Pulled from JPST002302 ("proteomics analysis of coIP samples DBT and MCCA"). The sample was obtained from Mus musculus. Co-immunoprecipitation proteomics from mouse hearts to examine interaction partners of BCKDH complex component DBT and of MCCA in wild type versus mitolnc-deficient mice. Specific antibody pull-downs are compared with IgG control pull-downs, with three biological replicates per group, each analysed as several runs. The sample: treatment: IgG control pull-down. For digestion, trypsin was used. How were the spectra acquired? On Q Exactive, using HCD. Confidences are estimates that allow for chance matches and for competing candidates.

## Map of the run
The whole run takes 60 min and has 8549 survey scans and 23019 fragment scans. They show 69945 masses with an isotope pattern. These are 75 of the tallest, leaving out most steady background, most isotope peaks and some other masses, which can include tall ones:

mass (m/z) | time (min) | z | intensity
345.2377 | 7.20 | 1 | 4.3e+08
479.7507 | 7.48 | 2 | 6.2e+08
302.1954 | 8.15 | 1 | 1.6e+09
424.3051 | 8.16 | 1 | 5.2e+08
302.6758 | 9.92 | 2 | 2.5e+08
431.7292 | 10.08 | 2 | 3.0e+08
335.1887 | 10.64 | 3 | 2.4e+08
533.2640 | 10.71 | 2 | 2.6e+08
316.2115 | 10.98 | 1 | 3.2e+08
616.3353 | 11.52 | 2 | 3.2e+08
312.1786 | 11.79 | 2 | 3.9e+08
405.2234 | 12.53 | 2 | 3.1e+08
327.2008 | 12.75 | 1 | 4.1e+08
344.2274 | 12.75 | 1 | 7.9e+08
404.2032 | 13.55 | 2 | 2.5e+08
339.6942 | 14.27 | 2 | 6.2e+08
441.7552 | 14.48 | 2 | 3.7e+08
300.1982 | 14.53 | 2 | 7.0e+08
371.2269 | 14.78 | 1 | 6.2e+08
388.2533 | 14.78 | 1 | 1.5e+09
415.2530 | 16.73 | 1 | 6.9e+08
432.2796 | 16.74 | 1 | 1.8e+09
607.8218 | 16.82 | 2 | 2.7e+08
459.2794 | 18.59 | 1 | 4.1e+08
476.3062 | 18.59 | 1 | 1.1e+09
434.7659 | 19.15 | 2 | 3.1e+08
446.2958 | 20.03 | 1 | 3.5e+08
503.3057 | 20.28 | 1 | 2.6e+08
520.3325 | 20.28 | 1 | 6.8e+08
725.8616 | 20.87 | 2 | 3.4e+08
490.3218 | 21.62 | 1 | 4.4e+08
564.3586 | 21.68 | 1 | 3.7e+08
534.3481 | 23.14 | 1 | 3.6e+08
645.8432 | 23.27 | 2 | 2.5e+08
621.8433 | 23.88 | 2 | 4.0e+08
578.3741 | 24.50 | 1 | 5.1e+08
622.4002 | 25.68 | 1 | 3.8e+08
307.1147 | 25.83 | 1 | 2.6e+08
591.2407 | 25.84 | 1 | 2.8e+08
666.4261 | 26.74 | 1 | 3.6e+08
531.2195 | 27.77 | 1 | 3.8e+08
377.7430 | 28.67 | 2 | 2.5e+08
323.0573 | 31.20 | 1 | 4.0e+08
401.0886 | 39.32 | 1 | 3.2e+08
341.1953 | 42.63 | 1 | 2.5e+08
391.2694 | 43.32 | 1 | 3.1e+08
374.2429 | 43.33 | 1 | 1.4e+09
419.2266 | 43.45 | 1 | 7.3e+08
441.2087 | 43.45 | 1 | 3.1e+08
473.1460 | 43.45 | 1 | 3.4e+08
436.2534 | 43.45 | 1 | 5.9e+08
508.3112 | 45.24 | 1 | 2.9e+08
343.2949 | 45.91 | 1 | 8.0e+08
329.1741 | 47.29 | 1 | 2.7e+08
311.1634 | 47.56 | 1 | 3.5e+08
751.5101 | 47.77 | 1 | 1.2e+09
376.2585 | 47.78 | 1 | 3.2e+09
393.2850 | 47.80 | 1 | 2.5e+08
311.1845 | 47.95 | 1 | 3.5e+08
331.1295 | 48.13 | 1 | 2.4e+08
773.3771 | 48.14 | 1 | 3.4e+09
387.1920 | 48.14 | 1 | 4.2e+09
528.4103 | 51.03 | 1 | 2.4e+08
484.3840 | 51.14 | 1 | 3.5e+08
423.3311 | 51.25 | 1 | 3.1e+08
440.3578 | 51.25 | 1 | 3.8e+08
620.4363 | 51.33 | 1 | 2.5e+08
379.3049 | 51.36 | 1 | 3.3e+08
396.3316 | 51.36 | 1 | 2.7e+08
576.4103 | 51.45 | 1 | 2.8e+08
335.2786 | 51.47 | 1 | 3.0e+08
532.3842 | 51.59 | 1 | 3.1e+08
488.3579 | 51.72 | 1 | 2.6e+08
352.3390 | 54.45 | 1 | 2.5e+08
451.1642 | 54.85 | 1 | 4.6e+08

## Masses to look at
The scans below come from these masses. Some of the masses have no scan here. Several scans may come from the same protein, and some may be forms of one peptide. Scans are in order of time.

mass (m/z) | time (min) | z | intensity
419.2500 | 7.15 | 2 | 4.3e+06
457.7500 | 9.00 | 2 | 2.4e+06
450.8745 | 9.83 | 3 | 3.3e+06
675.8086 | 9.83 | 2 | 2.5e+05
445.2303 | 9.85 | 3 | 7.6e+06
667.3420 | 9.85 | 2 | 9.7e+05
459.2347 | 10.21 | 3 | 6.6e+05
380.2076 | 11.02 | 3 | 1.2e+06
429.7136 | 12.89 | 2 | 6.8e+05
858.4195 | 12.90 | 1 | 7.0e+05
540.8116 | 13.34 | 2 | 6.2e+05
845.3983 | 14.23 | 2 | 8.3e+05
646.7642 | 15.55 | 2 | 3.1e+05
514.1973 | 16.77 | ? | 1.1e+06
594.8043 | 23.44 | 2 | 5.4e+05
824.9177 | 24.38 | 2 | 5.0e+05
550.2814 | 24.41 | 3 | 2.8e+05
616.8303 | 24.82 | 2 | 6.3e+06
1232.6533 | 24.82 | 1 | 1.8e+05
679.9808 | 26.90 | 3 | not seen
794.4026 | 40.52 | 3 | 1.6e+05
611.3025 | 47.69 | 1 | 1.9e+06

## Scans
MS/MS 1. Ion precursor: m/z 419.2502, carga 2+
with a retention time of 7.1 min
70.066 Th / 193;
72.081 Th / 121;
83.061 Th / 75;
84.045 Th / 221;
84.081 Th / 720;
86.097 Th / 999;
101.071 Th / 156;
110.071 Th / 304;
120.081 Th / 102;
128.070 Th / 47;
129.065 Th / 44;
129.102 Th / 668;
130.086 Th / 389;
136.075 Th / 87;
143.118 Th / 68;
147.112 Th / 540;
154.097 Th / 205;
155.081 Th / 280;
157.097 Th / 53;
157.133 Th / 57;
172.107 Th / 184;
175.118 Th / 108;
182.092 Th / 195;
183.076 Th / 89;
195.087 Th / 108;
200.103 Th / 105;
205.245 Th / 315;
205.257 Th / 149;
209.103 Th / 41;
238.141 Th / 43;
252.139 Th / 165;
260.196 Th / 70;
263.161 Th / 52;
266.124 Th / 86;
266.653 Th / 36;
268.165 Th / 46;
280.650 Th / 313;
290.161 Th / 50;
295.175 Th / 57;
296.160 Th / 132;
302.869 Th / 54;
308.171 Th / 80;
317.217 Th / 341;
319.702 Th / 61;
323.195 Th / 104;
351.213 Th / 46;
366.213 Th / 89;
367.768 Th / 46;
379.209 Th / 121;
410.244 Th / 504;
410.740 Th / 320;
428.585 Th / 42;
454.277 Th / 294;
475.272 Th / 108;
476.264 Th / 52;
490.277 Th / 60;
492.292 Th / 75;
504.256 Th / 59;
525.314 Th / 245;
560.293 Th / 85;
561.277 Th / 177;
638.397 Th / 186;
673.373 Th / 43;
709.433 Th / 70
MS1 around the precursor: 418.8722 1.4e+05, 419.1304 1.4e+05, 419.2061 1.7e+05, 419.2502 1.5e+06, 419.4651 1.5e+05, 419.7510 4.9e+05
Likeliest peptide: QALAHGLK
Assignment confidence: confident
From: Aconitate hydratase, mitochondrial (Aco2, Q99KI0)
Annotation:
147.112 → y1
260.196 → y2
317.217 → y3
454.277 → y4
525.314 → y5
263.161 → y5 2+
638.397 → y6
319.702 → y6 2+
709.433 → y7
200.103 → b2
129.102 → y1-H2O
130.086 → y1-NH3
182.092 → b2-H2O
183.076 → b2-NH3
295.175 → b3-H2O
296.160 → b3-NH3
366.213 → b4-H2O
504.256 → b5-NH3
252.139 → b5-H2O 2+
560.293 → b6-H2O
561.277 → b6-NH3
280.650 → b6-H2O 2+
673.373 → b7-H2O
101.071 → a1
172.107 → a2
410.244 → p-H2O 2+
410.740 → p-NH3 2+
195.087 → int. HG
209.103 → int. AH
266.124 → int. AHG
308.171 → int. HGL
379.209 → int. LAHG
84.045 → imm Q-NH3
84.081 → imm K-NH3
86.097 → imm L/I
110.071 → imm H

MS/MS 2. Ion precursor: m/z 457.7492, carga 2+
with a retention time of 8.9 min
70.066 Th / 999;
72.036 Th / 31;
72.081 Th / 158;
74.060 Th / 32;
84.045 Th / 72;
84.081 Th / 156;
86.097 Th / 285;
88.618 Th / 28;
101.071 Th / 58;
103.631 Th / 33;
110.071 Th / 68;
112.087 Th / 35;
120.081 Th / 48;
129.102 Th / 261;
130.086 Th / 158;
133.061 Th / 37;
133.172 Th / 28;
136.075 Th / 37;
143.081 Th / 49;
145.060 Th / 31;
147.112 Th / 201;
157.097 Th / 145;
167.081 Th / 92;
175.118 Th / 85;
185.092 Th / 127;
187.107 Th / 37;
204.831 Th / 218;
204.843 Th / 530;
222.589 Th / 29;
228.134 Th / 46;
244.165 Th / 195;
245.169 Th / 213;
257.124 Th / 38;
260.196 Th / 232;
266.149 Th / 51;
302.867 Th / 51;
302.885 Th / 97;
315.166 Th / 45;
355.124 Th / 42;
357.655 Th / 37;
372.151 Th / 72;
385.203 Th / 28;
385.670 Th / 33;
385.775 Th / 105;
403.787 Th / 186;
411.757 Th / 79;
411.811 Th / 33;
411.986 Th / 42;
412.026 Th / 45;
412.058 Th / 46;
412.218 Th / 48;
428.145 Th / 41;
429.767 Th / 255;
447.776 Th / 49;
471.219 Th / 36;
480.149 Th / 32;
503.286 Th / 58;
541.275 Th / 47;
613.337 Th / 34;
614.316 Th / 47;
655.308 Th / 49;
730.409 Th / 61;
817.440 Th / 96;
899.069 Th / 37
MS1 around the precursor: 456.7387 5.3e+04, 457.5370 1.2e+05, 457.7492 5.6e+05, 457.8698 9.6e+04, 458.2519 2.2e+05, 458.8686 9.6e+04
Likeliest peptide: (+26.02)-ASLNNEIK
Assignment confidence: probable
From: Apolipoprotein B-100 (Apob, E9Q414)
Annotation:
147.112 → y1
260.196 → y2
503.286 → y4
730.409 → y6
817.440 → y7
185.092 → b2
412.218 → b4
655.308 → b6
129.102 → y1-H2O
130.086 → y1-NH3
167.081 → b2-H2O
70.066 → a1
157.097 → a2
315.166 → int. SLN
471.219 → int. LNNE
84.045 → imm E-H2O
84.081 → imm K-NH3
86.097 → imm L/I

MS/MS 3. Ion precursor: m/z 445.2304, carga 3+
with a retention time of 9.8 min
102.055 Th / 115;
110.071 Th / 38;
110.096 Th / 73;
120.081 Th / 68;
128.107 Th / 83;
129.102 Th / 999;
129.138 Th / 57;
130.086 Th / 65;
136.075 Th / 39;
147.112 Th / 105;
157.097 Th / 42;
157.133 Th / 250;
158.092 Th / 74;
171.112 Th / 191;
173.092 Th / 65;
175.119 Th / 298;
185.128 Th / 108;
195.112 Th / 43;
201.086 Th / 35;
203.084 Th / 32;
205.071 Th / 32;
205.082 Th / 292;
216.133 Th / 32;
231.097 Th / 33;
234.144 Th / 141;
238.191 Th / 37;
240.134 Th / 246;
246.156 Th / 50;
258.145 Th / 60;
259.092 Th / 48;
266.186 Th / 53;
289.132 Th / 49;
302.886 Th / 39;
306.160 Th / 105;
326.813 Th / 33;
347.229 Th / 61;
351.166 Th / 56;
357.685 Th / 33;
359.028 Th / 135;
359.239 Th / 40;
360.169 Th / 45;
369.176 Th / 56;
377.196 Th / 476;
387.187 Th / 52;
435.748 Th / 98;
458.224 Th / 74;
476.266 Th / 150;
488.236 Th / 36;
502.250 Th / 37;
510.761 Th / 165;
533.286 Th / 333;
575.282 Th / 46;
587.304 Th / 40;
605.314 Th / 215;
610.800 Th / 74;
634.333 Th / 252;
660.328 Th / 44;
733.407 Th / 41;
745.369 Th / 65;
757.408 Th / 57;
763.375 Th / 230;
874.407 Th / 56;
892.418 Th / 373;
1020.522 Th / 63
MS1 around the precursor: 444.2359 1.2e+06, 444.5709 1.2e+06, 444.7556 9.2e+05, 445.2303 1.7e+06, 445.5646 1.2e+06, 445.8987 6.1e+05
Likeliest peptide: LAEKEETGVAMR
Assignment confidence: confident
From: Protein-glutamine gamma-glutamyltransferase 2 (Tgm2, P21981)
Annotation:
175.119 → y1
306.160 → y2
377.196 → y3
476.266 → y4
533.286 → y5
634.333 → y6
763.375 → y7
892.418 → y8
1020.522 → y9
510.761 → y9 2+
575.282 → y10 2+
610.800 → y11 2+
185.128 → b2
158.092 → y1-NH3
289.132 → y2-NH3
360.169 → y3-NH3
745.369 → y7-H2O
874.407 → y8-H2O
502.250 → y9-NH3 2+
157.133 → a2
129.102 → int. GV-CO
157.097 → int. GV
171.112 → int. VA
173.092 → int. AE-CO
201.086 → int. AE
203.084 → int. AM
231.097 → int. ET
240.134 → int. EK-H2O
258.145 → int. EK
259.092 → int. EE
369.176 → int. EKE-H2O
387.187 → int. EKE
458.224 → int. AEKE
488.236 → int. KEET
102.055 → imm E

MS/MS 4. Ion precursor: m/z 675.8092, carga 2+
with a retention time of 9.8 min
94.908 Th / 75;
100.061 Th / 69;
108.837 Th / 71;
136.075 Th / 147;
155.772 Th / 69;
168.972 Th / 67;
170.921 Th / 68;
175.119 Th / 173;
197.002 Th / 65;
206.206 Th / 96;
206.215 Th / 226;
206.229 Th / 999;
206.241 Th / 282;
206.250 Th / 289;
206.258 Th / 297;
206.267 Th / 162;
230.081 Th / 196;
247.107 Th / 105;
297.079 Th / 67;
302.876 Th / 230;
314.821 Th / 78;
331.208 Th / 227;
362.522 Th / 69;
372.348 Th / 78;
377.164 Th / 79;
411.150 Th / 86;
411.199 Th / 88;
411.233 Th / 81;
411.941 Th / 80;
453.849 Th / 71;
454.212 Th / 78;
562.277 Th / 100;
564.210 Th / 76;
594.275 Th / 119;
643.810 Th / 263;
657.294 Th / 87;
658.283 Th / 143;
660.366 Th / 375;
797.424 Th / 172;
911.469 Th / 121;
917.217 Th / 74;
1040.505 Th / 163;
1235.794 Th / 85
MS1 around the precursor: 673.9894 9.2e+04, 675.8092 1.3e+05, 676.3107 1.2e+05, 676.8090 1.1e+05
Likeliest peptide: YM(+15.99)ENHSIEGVR
Assignment confidence: confident
From: Pre-mRNA-processing factor 39 (Prpf39, Q8K2Z2)
Annotation:
175.119 → y1
331.208 → y3
660.366 → y6
797.424 → y7
911.469 → y8
1040.505 → y9
594.275 → y10 2+
562.277 → y10-CH4SO 2+
247.107 → b2-CH4SO
643.810 → p-CH4SO 2+
136.075 → imm Y

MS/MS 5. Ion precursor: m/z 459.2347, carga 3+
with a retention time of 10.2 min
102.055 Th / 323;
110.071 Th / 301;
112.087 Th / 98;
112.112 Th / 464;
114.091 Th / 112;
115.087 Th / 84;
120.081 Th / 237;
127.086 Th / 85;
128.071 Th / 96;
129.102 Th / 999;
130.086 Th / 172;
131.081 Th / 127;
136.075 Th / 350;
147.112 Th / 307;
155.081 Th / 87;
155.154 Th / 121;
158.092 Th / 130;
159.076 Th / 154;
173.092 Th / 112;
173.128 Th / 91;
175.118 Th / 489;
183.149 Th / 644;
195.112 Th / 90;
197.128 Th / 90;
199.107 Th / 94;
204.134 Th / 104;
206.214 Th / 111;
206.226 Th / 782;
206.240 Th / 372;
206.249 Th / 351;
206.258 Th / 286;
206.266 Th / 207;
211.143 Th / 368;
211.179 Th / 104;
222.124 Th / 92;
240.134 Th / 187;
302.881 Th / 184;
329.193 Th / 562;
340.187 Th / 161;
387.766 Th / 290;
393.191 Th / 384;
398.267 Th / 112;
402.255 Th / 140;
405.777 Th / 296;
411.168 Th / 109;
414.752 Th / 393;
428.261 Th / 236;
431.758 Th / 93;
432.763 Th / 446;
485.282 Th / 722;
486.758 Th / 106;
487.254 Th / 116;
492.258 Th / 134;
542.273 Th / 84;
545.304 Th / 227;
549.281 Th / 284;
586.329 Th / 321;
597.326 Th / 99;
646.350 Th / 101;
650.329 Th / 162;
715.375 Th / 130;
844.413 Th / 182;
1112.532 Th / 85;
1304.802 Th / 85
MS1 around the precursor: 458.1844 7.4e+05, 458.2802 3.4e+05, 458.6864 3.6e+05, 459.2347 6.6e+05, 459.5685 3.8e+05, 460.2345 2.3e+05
Likeliest peptide: (+26.02)-LAEKEETGVAM(+15.99)R
Assignment confidence: probable
From: Protein-glutamine gamma-glutamyltransferase 2 (Tgm2, P21981)
Annotation:
175.118 → y1
393.191 → y3
492.258 → y4
549.281 → y5
650.329 → y6
211.143 → b2
340.187 → b3
597.326 → b5
158.092 → y1-NH3
329.193 → y3-CH4SO
428.261 → y4-CH4SO
485.282 → y5-CH4SO
586.329 → y6-CH4SO
715.375 → y7-CH4SO
844.413 → y8-CH4SO
112.112 → a1
183.149 → a2
102.055 → imm E
112.087 → imm R-NH3

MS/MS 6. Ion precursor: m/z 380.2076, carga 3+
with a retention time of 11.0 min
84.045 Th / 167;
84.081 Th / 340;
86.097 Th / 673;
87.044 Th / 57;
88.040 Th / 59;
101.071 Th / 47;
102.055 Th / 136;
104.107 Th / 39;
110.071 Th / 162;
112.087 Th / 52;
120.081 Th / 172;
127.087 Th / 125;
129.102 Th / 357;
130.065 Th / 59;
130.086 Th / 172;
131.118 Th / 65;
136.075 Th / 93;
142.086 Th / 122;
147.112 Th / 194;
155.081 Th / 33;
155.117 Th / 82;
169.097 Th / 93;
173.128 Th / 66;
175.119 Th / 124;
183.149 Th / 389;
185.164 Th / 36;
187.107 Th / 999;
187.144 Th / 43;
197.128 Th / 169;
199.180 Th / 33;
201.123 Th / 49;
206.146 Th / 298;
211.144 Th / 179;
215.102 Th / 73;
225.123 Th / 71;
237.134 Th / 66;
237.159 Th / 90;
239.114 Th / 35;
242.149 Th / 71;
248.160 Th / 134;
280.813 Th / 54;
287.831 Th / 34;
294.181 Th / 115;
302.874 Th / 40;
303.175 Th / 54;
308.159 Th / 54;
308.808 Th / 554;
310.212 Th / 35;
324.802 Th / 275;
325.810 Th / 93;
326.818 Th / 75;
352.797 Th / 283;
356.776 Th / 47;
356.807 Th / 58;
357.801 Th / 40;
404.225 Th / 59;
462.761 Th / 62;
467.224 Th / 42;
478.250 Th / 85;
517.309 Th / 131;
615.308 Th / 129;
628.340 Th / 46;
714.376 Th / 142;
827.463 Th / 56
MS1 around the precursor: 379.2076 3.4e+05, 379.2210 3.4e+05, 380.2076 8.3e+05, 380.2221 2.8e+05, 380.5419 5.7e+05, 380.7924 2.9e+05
Likeliest peptide: DVPIVHTETK
Assignment confidence: confident
From: Protein 4.1 (Epb41, P48193)
Annotation:
147.112 → y1
248.160 → y2
478.250 → y4
615.308 → y5
308.159 → y5 2+
714.376 → y6
827.463 → y7
462.761 → y8 2+
215.102 → b2
129.102 → y1-H2O
130.086 → y1-NH3
88.040 → a1
187.107 → a2
310.212 → int. VPI
467.224 → int. VHTE
84.045 → imm E-H2O
84.081 → imm K-NH3
86.097 → imm L/I
102.055 → imm E
110.071 → imm H

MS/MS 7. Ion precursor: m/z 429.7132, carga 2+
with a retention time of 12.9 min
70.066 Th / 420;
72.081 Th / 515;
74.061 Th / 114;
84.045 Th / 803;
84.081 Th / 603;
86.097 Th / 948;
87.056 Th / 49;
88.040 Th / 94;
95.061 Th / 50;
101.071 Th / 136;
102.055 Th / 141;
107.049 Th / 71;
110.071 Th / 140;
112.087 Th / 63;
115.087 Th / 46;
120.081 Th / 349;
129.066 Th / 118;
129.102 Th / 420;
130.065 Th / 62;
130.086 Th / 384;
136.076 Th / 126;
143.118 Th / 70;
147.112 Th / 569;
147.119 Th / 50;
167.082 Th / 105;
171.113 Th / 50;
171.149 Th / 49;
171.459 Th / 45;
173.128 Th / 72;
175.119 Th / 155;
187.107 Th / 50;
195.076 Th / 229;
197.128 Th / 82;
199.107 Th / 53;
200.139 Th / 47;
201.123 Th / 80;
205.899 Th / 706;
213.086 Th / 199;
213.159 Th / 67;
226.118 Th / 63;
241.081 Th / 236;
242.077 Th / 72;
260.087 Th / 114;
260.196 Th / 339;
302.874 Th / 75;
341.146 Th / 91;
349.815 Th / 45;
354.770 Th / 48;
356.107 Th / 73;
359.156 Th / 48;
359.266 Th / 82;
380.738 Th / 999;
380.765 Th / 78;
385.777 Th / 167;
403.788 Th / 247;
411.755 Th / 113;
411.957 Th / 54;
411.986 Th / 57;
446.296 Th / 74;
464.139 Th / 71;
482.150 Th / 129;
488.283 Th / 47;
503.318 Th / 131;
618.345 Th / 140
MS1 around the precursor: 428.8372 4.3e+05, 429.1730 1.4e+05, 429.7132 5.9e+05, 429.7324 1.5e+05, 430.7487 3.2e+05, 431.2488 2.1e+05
Likeliest peptide: (-17.03)-QEDGSVLK
Assignment confidence: confident
From: Protein-glutamine gamma-glutamyltransferase 2 (Tgm2, P21981)
Annotation:
147.112 → y1
260.196 → y2
359.266 → y3
446.296 → y4
503.318 → y5
618.345 → y6
241.081 → b2
356.107 → b3
129.102 → y1-H2O
130.086 → y1-NH3
482.150 → b5-H2O
84.045 → a1
213.086 → a2
242.077 → int. DGS-H2O
260.087 → int. DGS
359.156 → int. DGSV
72.081 → imm V
84.081 → imm K-NH3
86.097 → imm L/I
88.040 → imm D
101.071 → imm Q
102.055 → imm E

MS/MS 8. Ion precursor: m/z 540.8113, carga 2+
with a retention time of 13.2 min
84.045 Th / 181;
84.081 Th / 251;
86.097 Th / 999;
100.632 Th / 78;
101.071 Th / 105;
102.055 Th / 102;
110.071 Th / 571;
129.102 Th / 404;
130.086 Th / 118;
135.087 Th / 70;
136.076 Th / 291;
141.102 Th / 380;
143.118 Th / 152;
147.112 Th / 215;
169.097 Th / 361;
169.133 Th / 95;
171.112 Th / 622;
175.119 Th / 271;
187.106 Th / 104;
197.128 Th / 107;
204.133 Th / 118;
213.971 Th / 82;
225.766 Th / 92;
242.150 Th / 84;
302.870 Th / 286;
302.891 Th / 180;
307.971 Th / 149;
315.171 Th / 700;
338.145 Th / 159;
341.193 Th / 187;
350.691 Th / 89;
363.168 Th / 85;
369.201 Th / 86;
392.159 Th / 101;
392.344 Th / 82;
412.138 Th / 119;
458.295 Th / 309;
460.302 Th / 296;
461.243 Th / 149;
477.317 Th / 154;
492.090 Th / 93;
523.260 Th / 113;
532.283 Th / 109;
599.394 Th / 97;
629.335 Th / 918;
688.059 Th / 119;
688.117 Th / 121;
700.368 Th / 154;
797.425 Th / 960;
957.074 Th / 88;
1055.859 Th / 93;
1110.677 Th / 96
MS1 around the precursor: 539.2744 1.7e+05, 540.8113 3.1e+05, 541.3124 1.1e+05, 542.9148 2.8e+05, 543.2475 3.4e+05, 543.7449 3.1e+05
Likeliest peptide: VALPAPAAQSR
Assignment confidence: confident
From: Papilin (Papln, Q9EPX2)
Annotation:
175.119 → y1
461.243 → y4
532.283 → y5
629.335 → y6
315.171 → y6 2+
700.368 → y7
350.691 → y7 2+
797.425 → y8
171.112 → b2
143.118 → a2
141.102 → int. PA-CO
169.097 → int. PA
84.045 → imm Q-NH3
86.097 → imm L/I
101.071 → imm Q

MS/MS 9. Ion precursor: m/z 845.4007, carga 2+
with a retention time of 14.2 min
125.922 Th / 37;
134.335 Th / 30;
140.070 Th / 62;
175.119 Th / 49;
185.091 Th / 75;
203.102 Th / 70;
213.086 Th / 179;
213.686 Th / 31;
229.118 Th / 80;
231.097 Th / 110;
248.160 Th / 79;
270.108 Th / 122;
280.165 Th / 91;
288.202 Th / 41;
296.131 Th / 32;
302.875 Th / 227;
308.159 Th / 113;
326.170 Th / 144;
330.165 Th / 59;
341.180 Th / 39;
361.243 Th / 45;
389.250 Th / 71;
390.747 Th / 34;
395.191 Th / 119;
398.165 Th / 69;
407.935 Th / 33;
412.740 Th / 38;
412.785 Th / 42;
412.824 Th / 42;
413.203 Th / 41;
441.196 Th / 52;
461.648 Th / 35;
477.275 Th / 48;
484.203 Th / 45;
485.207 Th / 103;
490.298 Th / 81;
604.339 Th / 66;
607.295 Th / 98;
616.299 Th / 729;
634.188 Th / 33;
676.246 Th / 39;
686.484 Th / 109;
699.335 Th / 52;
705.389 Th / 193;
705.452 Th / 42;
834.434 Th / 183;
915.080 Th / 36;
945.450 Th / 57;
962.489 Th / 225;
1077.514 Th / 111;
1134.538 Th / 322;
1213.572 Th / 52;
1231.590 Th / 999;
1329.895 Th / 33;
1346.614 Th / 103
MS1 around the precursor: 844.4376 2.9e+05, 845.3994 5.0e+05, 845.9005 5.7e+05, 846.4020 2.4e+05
Likeliest peptide: ETLDPGDQETNTTIR
Assignment confidence: confident
From: a variant or close relative of Pre-mRNA-processing factor 39 (Prpf39, Q8K2Z2)
Annotation:
175.119 → y1
288.202 → y2
389.250 → y3
490.298 → y4
604.339 → y5
705.389 → y6
834.434 → y7
962.489 → y8
1077.514 → y9
1134.538 → y10
1231.590 → y11
616.299 → y11 2+
1346.614 → y12
231.097 → b2
1213.572 → y11-H2O
607.295 → y11-H2O 2+
213.086 → b2-H2O
326.170 → b3-H2O
441.196 → b4-H2O
203.102 → a2
229.118 → int. LD
270.108 → int. DPG
330.165 → int. TLD
398.165 → int. PGDQ

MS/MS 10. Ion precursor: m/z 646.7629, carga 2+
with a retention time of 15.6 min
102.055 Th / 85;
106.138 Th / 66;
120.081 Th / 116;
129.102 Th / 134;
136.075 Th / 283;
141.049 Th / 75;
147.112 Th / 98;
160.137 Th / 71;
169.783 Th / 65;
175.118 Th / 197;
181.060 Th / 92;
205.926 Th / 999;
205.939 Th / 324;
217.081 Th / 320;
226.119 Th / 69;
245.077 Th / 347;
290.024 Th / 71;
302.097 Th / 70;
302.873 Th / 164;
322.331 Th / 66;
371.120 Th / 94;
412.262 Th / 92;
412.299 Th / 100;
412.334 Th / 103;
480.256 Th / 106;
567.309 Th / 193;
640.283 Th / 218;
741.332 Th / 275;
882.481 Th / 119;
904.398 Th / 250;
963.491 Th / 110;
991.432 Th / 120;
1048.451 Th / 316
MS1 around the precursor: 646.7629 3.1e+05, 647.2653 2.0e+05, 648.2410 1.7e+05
Likeliest peptide: DEGSYTC(+57.02)SAFR
Assignment confidence: confident
From: Papilin (Papln, Q9EPX2)
Annotation:
175.118 → y1
480.256 → y4
640.283 → y5
741.332 → y6
904.398 → y7
991.432 → y8
1048.451 → y9
245.077 → b2
302.097 → b3
371.120 → b4-H2O
217.081 → a2
102.055 → imm E
120.081 → imm F
136.075 → imm Y

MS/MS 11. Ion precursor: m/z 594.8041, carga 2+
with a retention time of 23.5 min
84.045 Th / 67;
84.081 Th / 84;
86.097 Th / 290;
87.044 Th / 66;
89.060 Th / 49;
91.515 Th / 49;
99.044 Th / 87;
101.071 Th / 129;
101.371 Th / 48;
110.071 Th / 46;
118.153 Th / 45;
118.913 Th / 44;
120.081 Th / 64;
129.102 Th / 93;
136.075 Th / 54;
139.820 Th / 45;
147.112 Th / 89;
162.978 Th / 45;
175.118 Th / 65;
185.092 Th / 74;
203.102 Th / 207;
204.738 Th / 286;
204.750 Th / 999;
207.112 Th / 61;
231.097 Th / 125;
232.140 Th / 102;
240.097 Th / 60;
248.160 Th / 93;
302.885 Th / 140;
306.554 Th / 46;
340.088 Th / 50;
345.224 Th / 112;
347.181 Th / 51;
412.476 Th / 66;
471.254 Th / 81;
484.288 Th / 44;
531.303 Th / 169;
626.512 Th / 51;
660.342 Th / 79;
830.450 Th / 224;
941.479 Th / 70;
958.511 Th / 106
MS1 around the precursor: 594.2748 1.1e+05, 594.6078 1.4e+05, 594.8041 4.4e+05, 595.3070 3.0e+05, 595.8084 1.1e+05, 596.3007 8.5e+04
Likeliest peptide: TEQGLEWIGR
Assignment confidence: confident
From: Immunoglobulin heavy variable 14-2 (Ighv14-2, A0A075B5R7)
Annotation:
175.118 → y1
232.140 → y2
345.224 → y3
531.303 → y4
660.342 → y5
830.450 → y7
958.511 → y8
231.097 → b2
941.479 → y8-NH3
203.102 → a2
84.045 → imm E-H2O
86.097 → imm L/I
101.071 → imm Q

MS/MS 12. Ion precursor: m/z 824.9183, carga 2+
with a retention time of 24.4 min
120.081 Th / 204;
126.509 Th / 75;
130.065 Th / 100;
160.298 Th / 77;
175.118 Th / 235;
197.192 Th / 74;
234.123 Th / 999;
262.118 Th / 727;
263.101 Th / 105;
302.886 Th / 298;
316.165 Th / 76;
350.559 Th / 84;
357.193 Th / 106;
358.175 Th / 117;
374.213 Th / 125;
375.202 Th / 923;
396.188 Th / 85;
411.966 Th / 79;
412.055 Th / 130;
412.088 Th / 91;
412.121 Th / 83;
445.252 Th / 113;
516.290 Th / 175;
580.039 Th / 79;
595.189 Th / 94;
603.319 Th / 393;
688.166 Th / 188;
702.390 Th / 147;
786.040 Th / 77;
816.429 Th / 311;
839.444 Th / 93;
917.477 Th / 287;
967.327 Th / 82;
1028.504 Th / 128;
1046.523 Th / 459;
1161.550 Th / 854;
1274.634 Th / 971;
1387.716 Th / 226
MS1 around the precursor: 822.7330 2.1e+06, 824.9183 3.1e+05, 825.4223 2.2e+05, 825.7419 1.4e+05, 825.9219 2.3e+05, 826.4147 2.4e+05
Likeliest peptide: NFILDQ(+0.98)TNVSAAAQR
Assignment confidence: confident
From: Heterogeneous nuclear ribonucleoprotein U (Hnrnpu, Q8VEK3)
Annotation:
175.118 → y1
374.213 → y3
445.252 → y4
516.290 → y5
702.390 → y7
816.429 → y8
917.477 → y9
1161.550 → y11
1274.634 → y12
1387.716 → y13
262.118 → b2
375.202 → b3
603.319 → b5
1046.523 → b9
357.193 → b3-H2O
358.175 → b3-NH3
1028.504 → b9-H2O
234.123 → a2
120.081 → imm F

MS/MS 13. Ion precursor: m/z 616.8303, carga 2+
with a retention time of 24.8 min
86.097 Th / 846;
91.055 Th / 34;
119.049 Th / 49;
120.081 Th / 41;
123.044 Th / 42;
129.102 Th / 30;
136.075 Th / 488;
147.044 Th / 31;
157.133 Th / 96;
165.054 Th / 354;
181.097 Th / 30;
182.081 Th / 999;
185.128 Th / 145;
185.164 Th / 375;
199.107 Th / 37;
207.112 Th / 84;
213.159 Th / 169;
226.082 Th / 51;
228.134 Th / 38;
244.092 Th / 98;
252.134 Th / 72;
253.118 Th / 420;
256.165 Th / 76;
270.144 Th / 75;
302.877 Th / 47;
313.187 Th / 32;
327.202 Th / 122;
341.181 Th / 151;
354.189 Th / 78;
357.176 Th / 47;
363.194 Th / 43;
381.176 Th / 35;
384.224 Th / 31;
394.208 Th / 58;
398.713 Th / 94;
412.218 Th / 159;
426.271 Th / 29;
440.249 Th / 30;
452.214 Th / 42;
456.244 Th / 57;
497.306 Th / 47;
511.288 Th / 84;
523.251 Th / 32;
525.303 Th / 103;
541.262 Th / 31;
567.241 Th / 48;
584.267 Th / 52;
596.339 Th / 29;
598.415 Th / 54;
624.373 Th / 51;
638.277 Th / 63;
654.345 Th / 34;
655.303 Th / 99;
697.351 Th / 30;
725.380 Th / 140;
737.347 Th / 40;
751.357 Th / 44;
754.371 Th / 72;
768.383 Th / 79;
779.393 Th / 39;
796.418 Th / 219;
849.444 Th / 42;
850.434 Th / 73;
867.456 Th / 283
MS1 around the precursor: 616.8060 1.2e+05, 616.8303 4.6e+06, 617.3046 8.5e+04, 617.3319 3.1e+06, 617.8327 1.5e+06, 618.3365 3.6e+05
Likeliest peptide: AAAVAAAAAM(+15.99)RSR
Assignment confidence: probable
From: Methylmalonate-semialdehyde/malonate-semialdehyde dehydrogenase [acylating], mitochondrial (Aldh6a1, Q9EQ20)
Annotation:
354.189 → y6 2+
849.444 → y8
313.187 → b4
384.224 → b5

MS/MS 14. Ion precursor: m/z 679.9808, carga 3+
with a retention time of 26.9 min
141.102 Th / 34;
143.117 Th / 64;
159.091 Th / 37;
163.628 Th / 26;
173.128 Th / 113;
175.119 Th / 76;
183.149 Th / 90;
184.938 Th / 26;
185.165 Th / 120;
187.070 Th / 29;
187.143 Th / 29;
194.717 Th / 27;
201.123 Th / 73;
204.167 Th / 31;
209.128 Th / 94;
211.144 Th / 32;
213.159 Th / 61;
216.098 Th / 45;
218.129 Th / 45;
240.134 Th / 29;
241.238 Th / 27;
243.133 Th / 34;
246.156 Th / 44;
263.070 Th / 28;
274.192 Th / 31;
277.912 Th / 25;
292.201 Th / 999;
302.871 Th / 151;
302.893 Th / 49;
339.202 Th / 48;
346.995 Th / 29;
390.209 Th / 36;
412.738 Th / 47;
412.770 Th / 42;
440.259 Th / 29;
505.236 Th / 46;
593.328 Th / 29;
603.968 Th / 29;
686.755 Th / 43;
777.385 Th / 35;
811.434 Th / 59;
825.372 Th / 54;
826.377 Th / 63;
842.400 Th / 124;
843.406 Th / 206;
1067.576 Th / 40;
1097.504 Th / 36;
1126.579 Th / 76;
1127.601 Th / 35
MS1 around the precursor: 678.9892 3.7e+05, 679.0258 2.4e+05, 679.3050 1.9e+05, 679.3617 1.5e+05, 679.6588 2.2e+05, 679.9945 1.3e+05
Likeliest peptide: unknown

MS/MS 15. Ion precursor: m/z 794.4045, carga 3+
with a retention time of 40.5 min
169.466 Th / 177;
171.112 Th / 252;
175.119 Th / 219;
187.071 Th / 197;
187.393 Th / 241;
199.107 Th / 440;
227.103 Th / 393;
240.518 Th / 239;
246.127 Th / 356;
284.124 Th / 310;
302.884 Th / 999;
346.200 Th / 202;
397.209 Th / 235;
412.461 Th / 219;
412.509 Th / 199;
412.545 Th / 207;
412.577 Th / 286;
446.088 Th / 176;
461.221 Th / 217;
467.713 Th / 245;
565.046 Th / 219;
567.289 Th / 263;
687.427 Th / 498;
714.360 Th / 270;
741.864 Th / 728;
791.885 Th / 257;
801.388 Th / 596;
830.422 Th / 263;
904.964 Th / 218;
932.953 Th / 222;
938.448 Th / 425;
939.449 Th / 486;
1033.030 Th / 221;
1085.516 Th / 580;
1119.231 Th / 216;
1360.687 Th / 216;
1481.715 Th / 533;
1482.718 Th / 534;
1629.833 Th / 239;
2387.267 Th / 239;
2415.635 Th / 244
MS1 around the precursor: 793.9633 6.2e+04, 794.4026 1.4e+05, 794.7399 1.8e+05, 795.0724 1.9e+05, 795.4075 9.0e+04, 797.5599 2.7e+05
Likeliest peptide: TPTC(+57.02)LLLTPEGIFHSFGYTAR
Assignment confidence: confident
From: Heat shock 70 kDa protein 12B (Hspa12b, Q9CZJ2)
Annotation:
175.119 → y1
567.289 → y5
714.360 → y6
801.388 → y7
938.448 → y8
1085.516 → y9
1481.715 → y13
791.885 → y14 2+
904.964 → y16 2+
199.107 → b2
171.112 → a2
284.124 → int. PEG
397.209 → int. PEGI
939.449 → y8 iso1
1482.718 → y13 iso1

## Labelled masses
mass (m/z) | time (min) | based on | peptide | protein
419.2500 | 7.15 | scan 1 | QALAHGLK | Aco2
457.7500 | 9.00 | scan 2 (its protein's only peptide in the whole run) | (+26.02)-ASLNNEIK | Apob (rests on one peptide)
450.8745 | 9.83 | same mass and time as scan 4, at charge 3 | YM(+15.99)ENHSIEGVR | Prpf39
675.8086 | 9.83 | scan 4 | YM(+15.99)ENHSIEGVR | Prpf39
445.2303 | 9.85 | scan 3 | LAEKEETGVAMR | Tgm2
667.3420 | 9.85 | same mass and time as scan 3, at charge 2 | LAEKEETGVAMR | Tgm2
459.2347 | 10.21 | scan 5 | (+26.02)-LAEKEETGVAM(+15.99)R | Tgm2
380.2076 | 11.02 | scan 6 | DVPIVHTETK | Epb41
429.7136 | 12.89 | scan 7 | (-17.03)-QEDGSVLK | Tgm2
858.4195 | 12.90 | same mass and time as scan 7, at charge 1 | (-17.03)-QEDGSVLK | Tgm2
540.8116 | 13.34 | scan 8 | VALPAPAAQSR | Papln
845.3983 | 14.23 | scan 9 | ETLDPGDQETNTTIR | a variant or close relative of Prpf39
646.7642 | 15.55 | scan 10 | DEGSYTC(+57.02)SAFR | Papln
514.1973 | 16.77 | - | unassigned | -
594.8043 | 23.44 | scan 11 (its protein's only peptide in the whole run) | TEQGLEWIGR | Ighv14-2 (rests on one peptide)
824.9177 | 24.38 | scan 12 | NFILDQ(+0.98)TNVSAAAQR | Hnrnpu
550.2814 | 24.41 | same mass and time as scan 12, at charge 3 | NFILDQ(+0.98)TNVSAAAQR | Hnrnpu
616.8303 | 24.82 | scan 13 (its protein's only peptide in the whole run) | AAAVAAAAAM(+15.99)RSR | Aldh6a1 (rests on one peptide)
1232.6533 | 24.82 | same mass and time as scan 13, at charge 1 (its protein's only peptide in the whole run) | AAAVAAAAAM(+15.99)RSR | Aldh6a1 (rests on one peptide)
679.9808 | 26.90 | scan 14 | unassigned | -
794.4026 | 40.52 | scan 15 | TPTC(+57.02)LLLTPEGIFHSFGYTAR | Hspa12b
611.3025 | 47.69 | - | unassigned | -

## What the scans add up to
- Scans 3, 5 and 7: 2 peptides of Protein-glutamine gamma-glutamyltransferase 2 (Tgm2, P21981). These scans cover residues 407-414 and 465-476 of its 686 residues.
- Scans 4 and 9: 2 peptides of Pre-mRNA-processing factor 39 (Prpf39, Q8K2Z2) or of its close relatives.
- Scans 8 and 10: 2 peptides of Papilin (Papln, Q9EPX2). These scans cover residues 1196-1206 and 1219-1229 of its 1280 residues.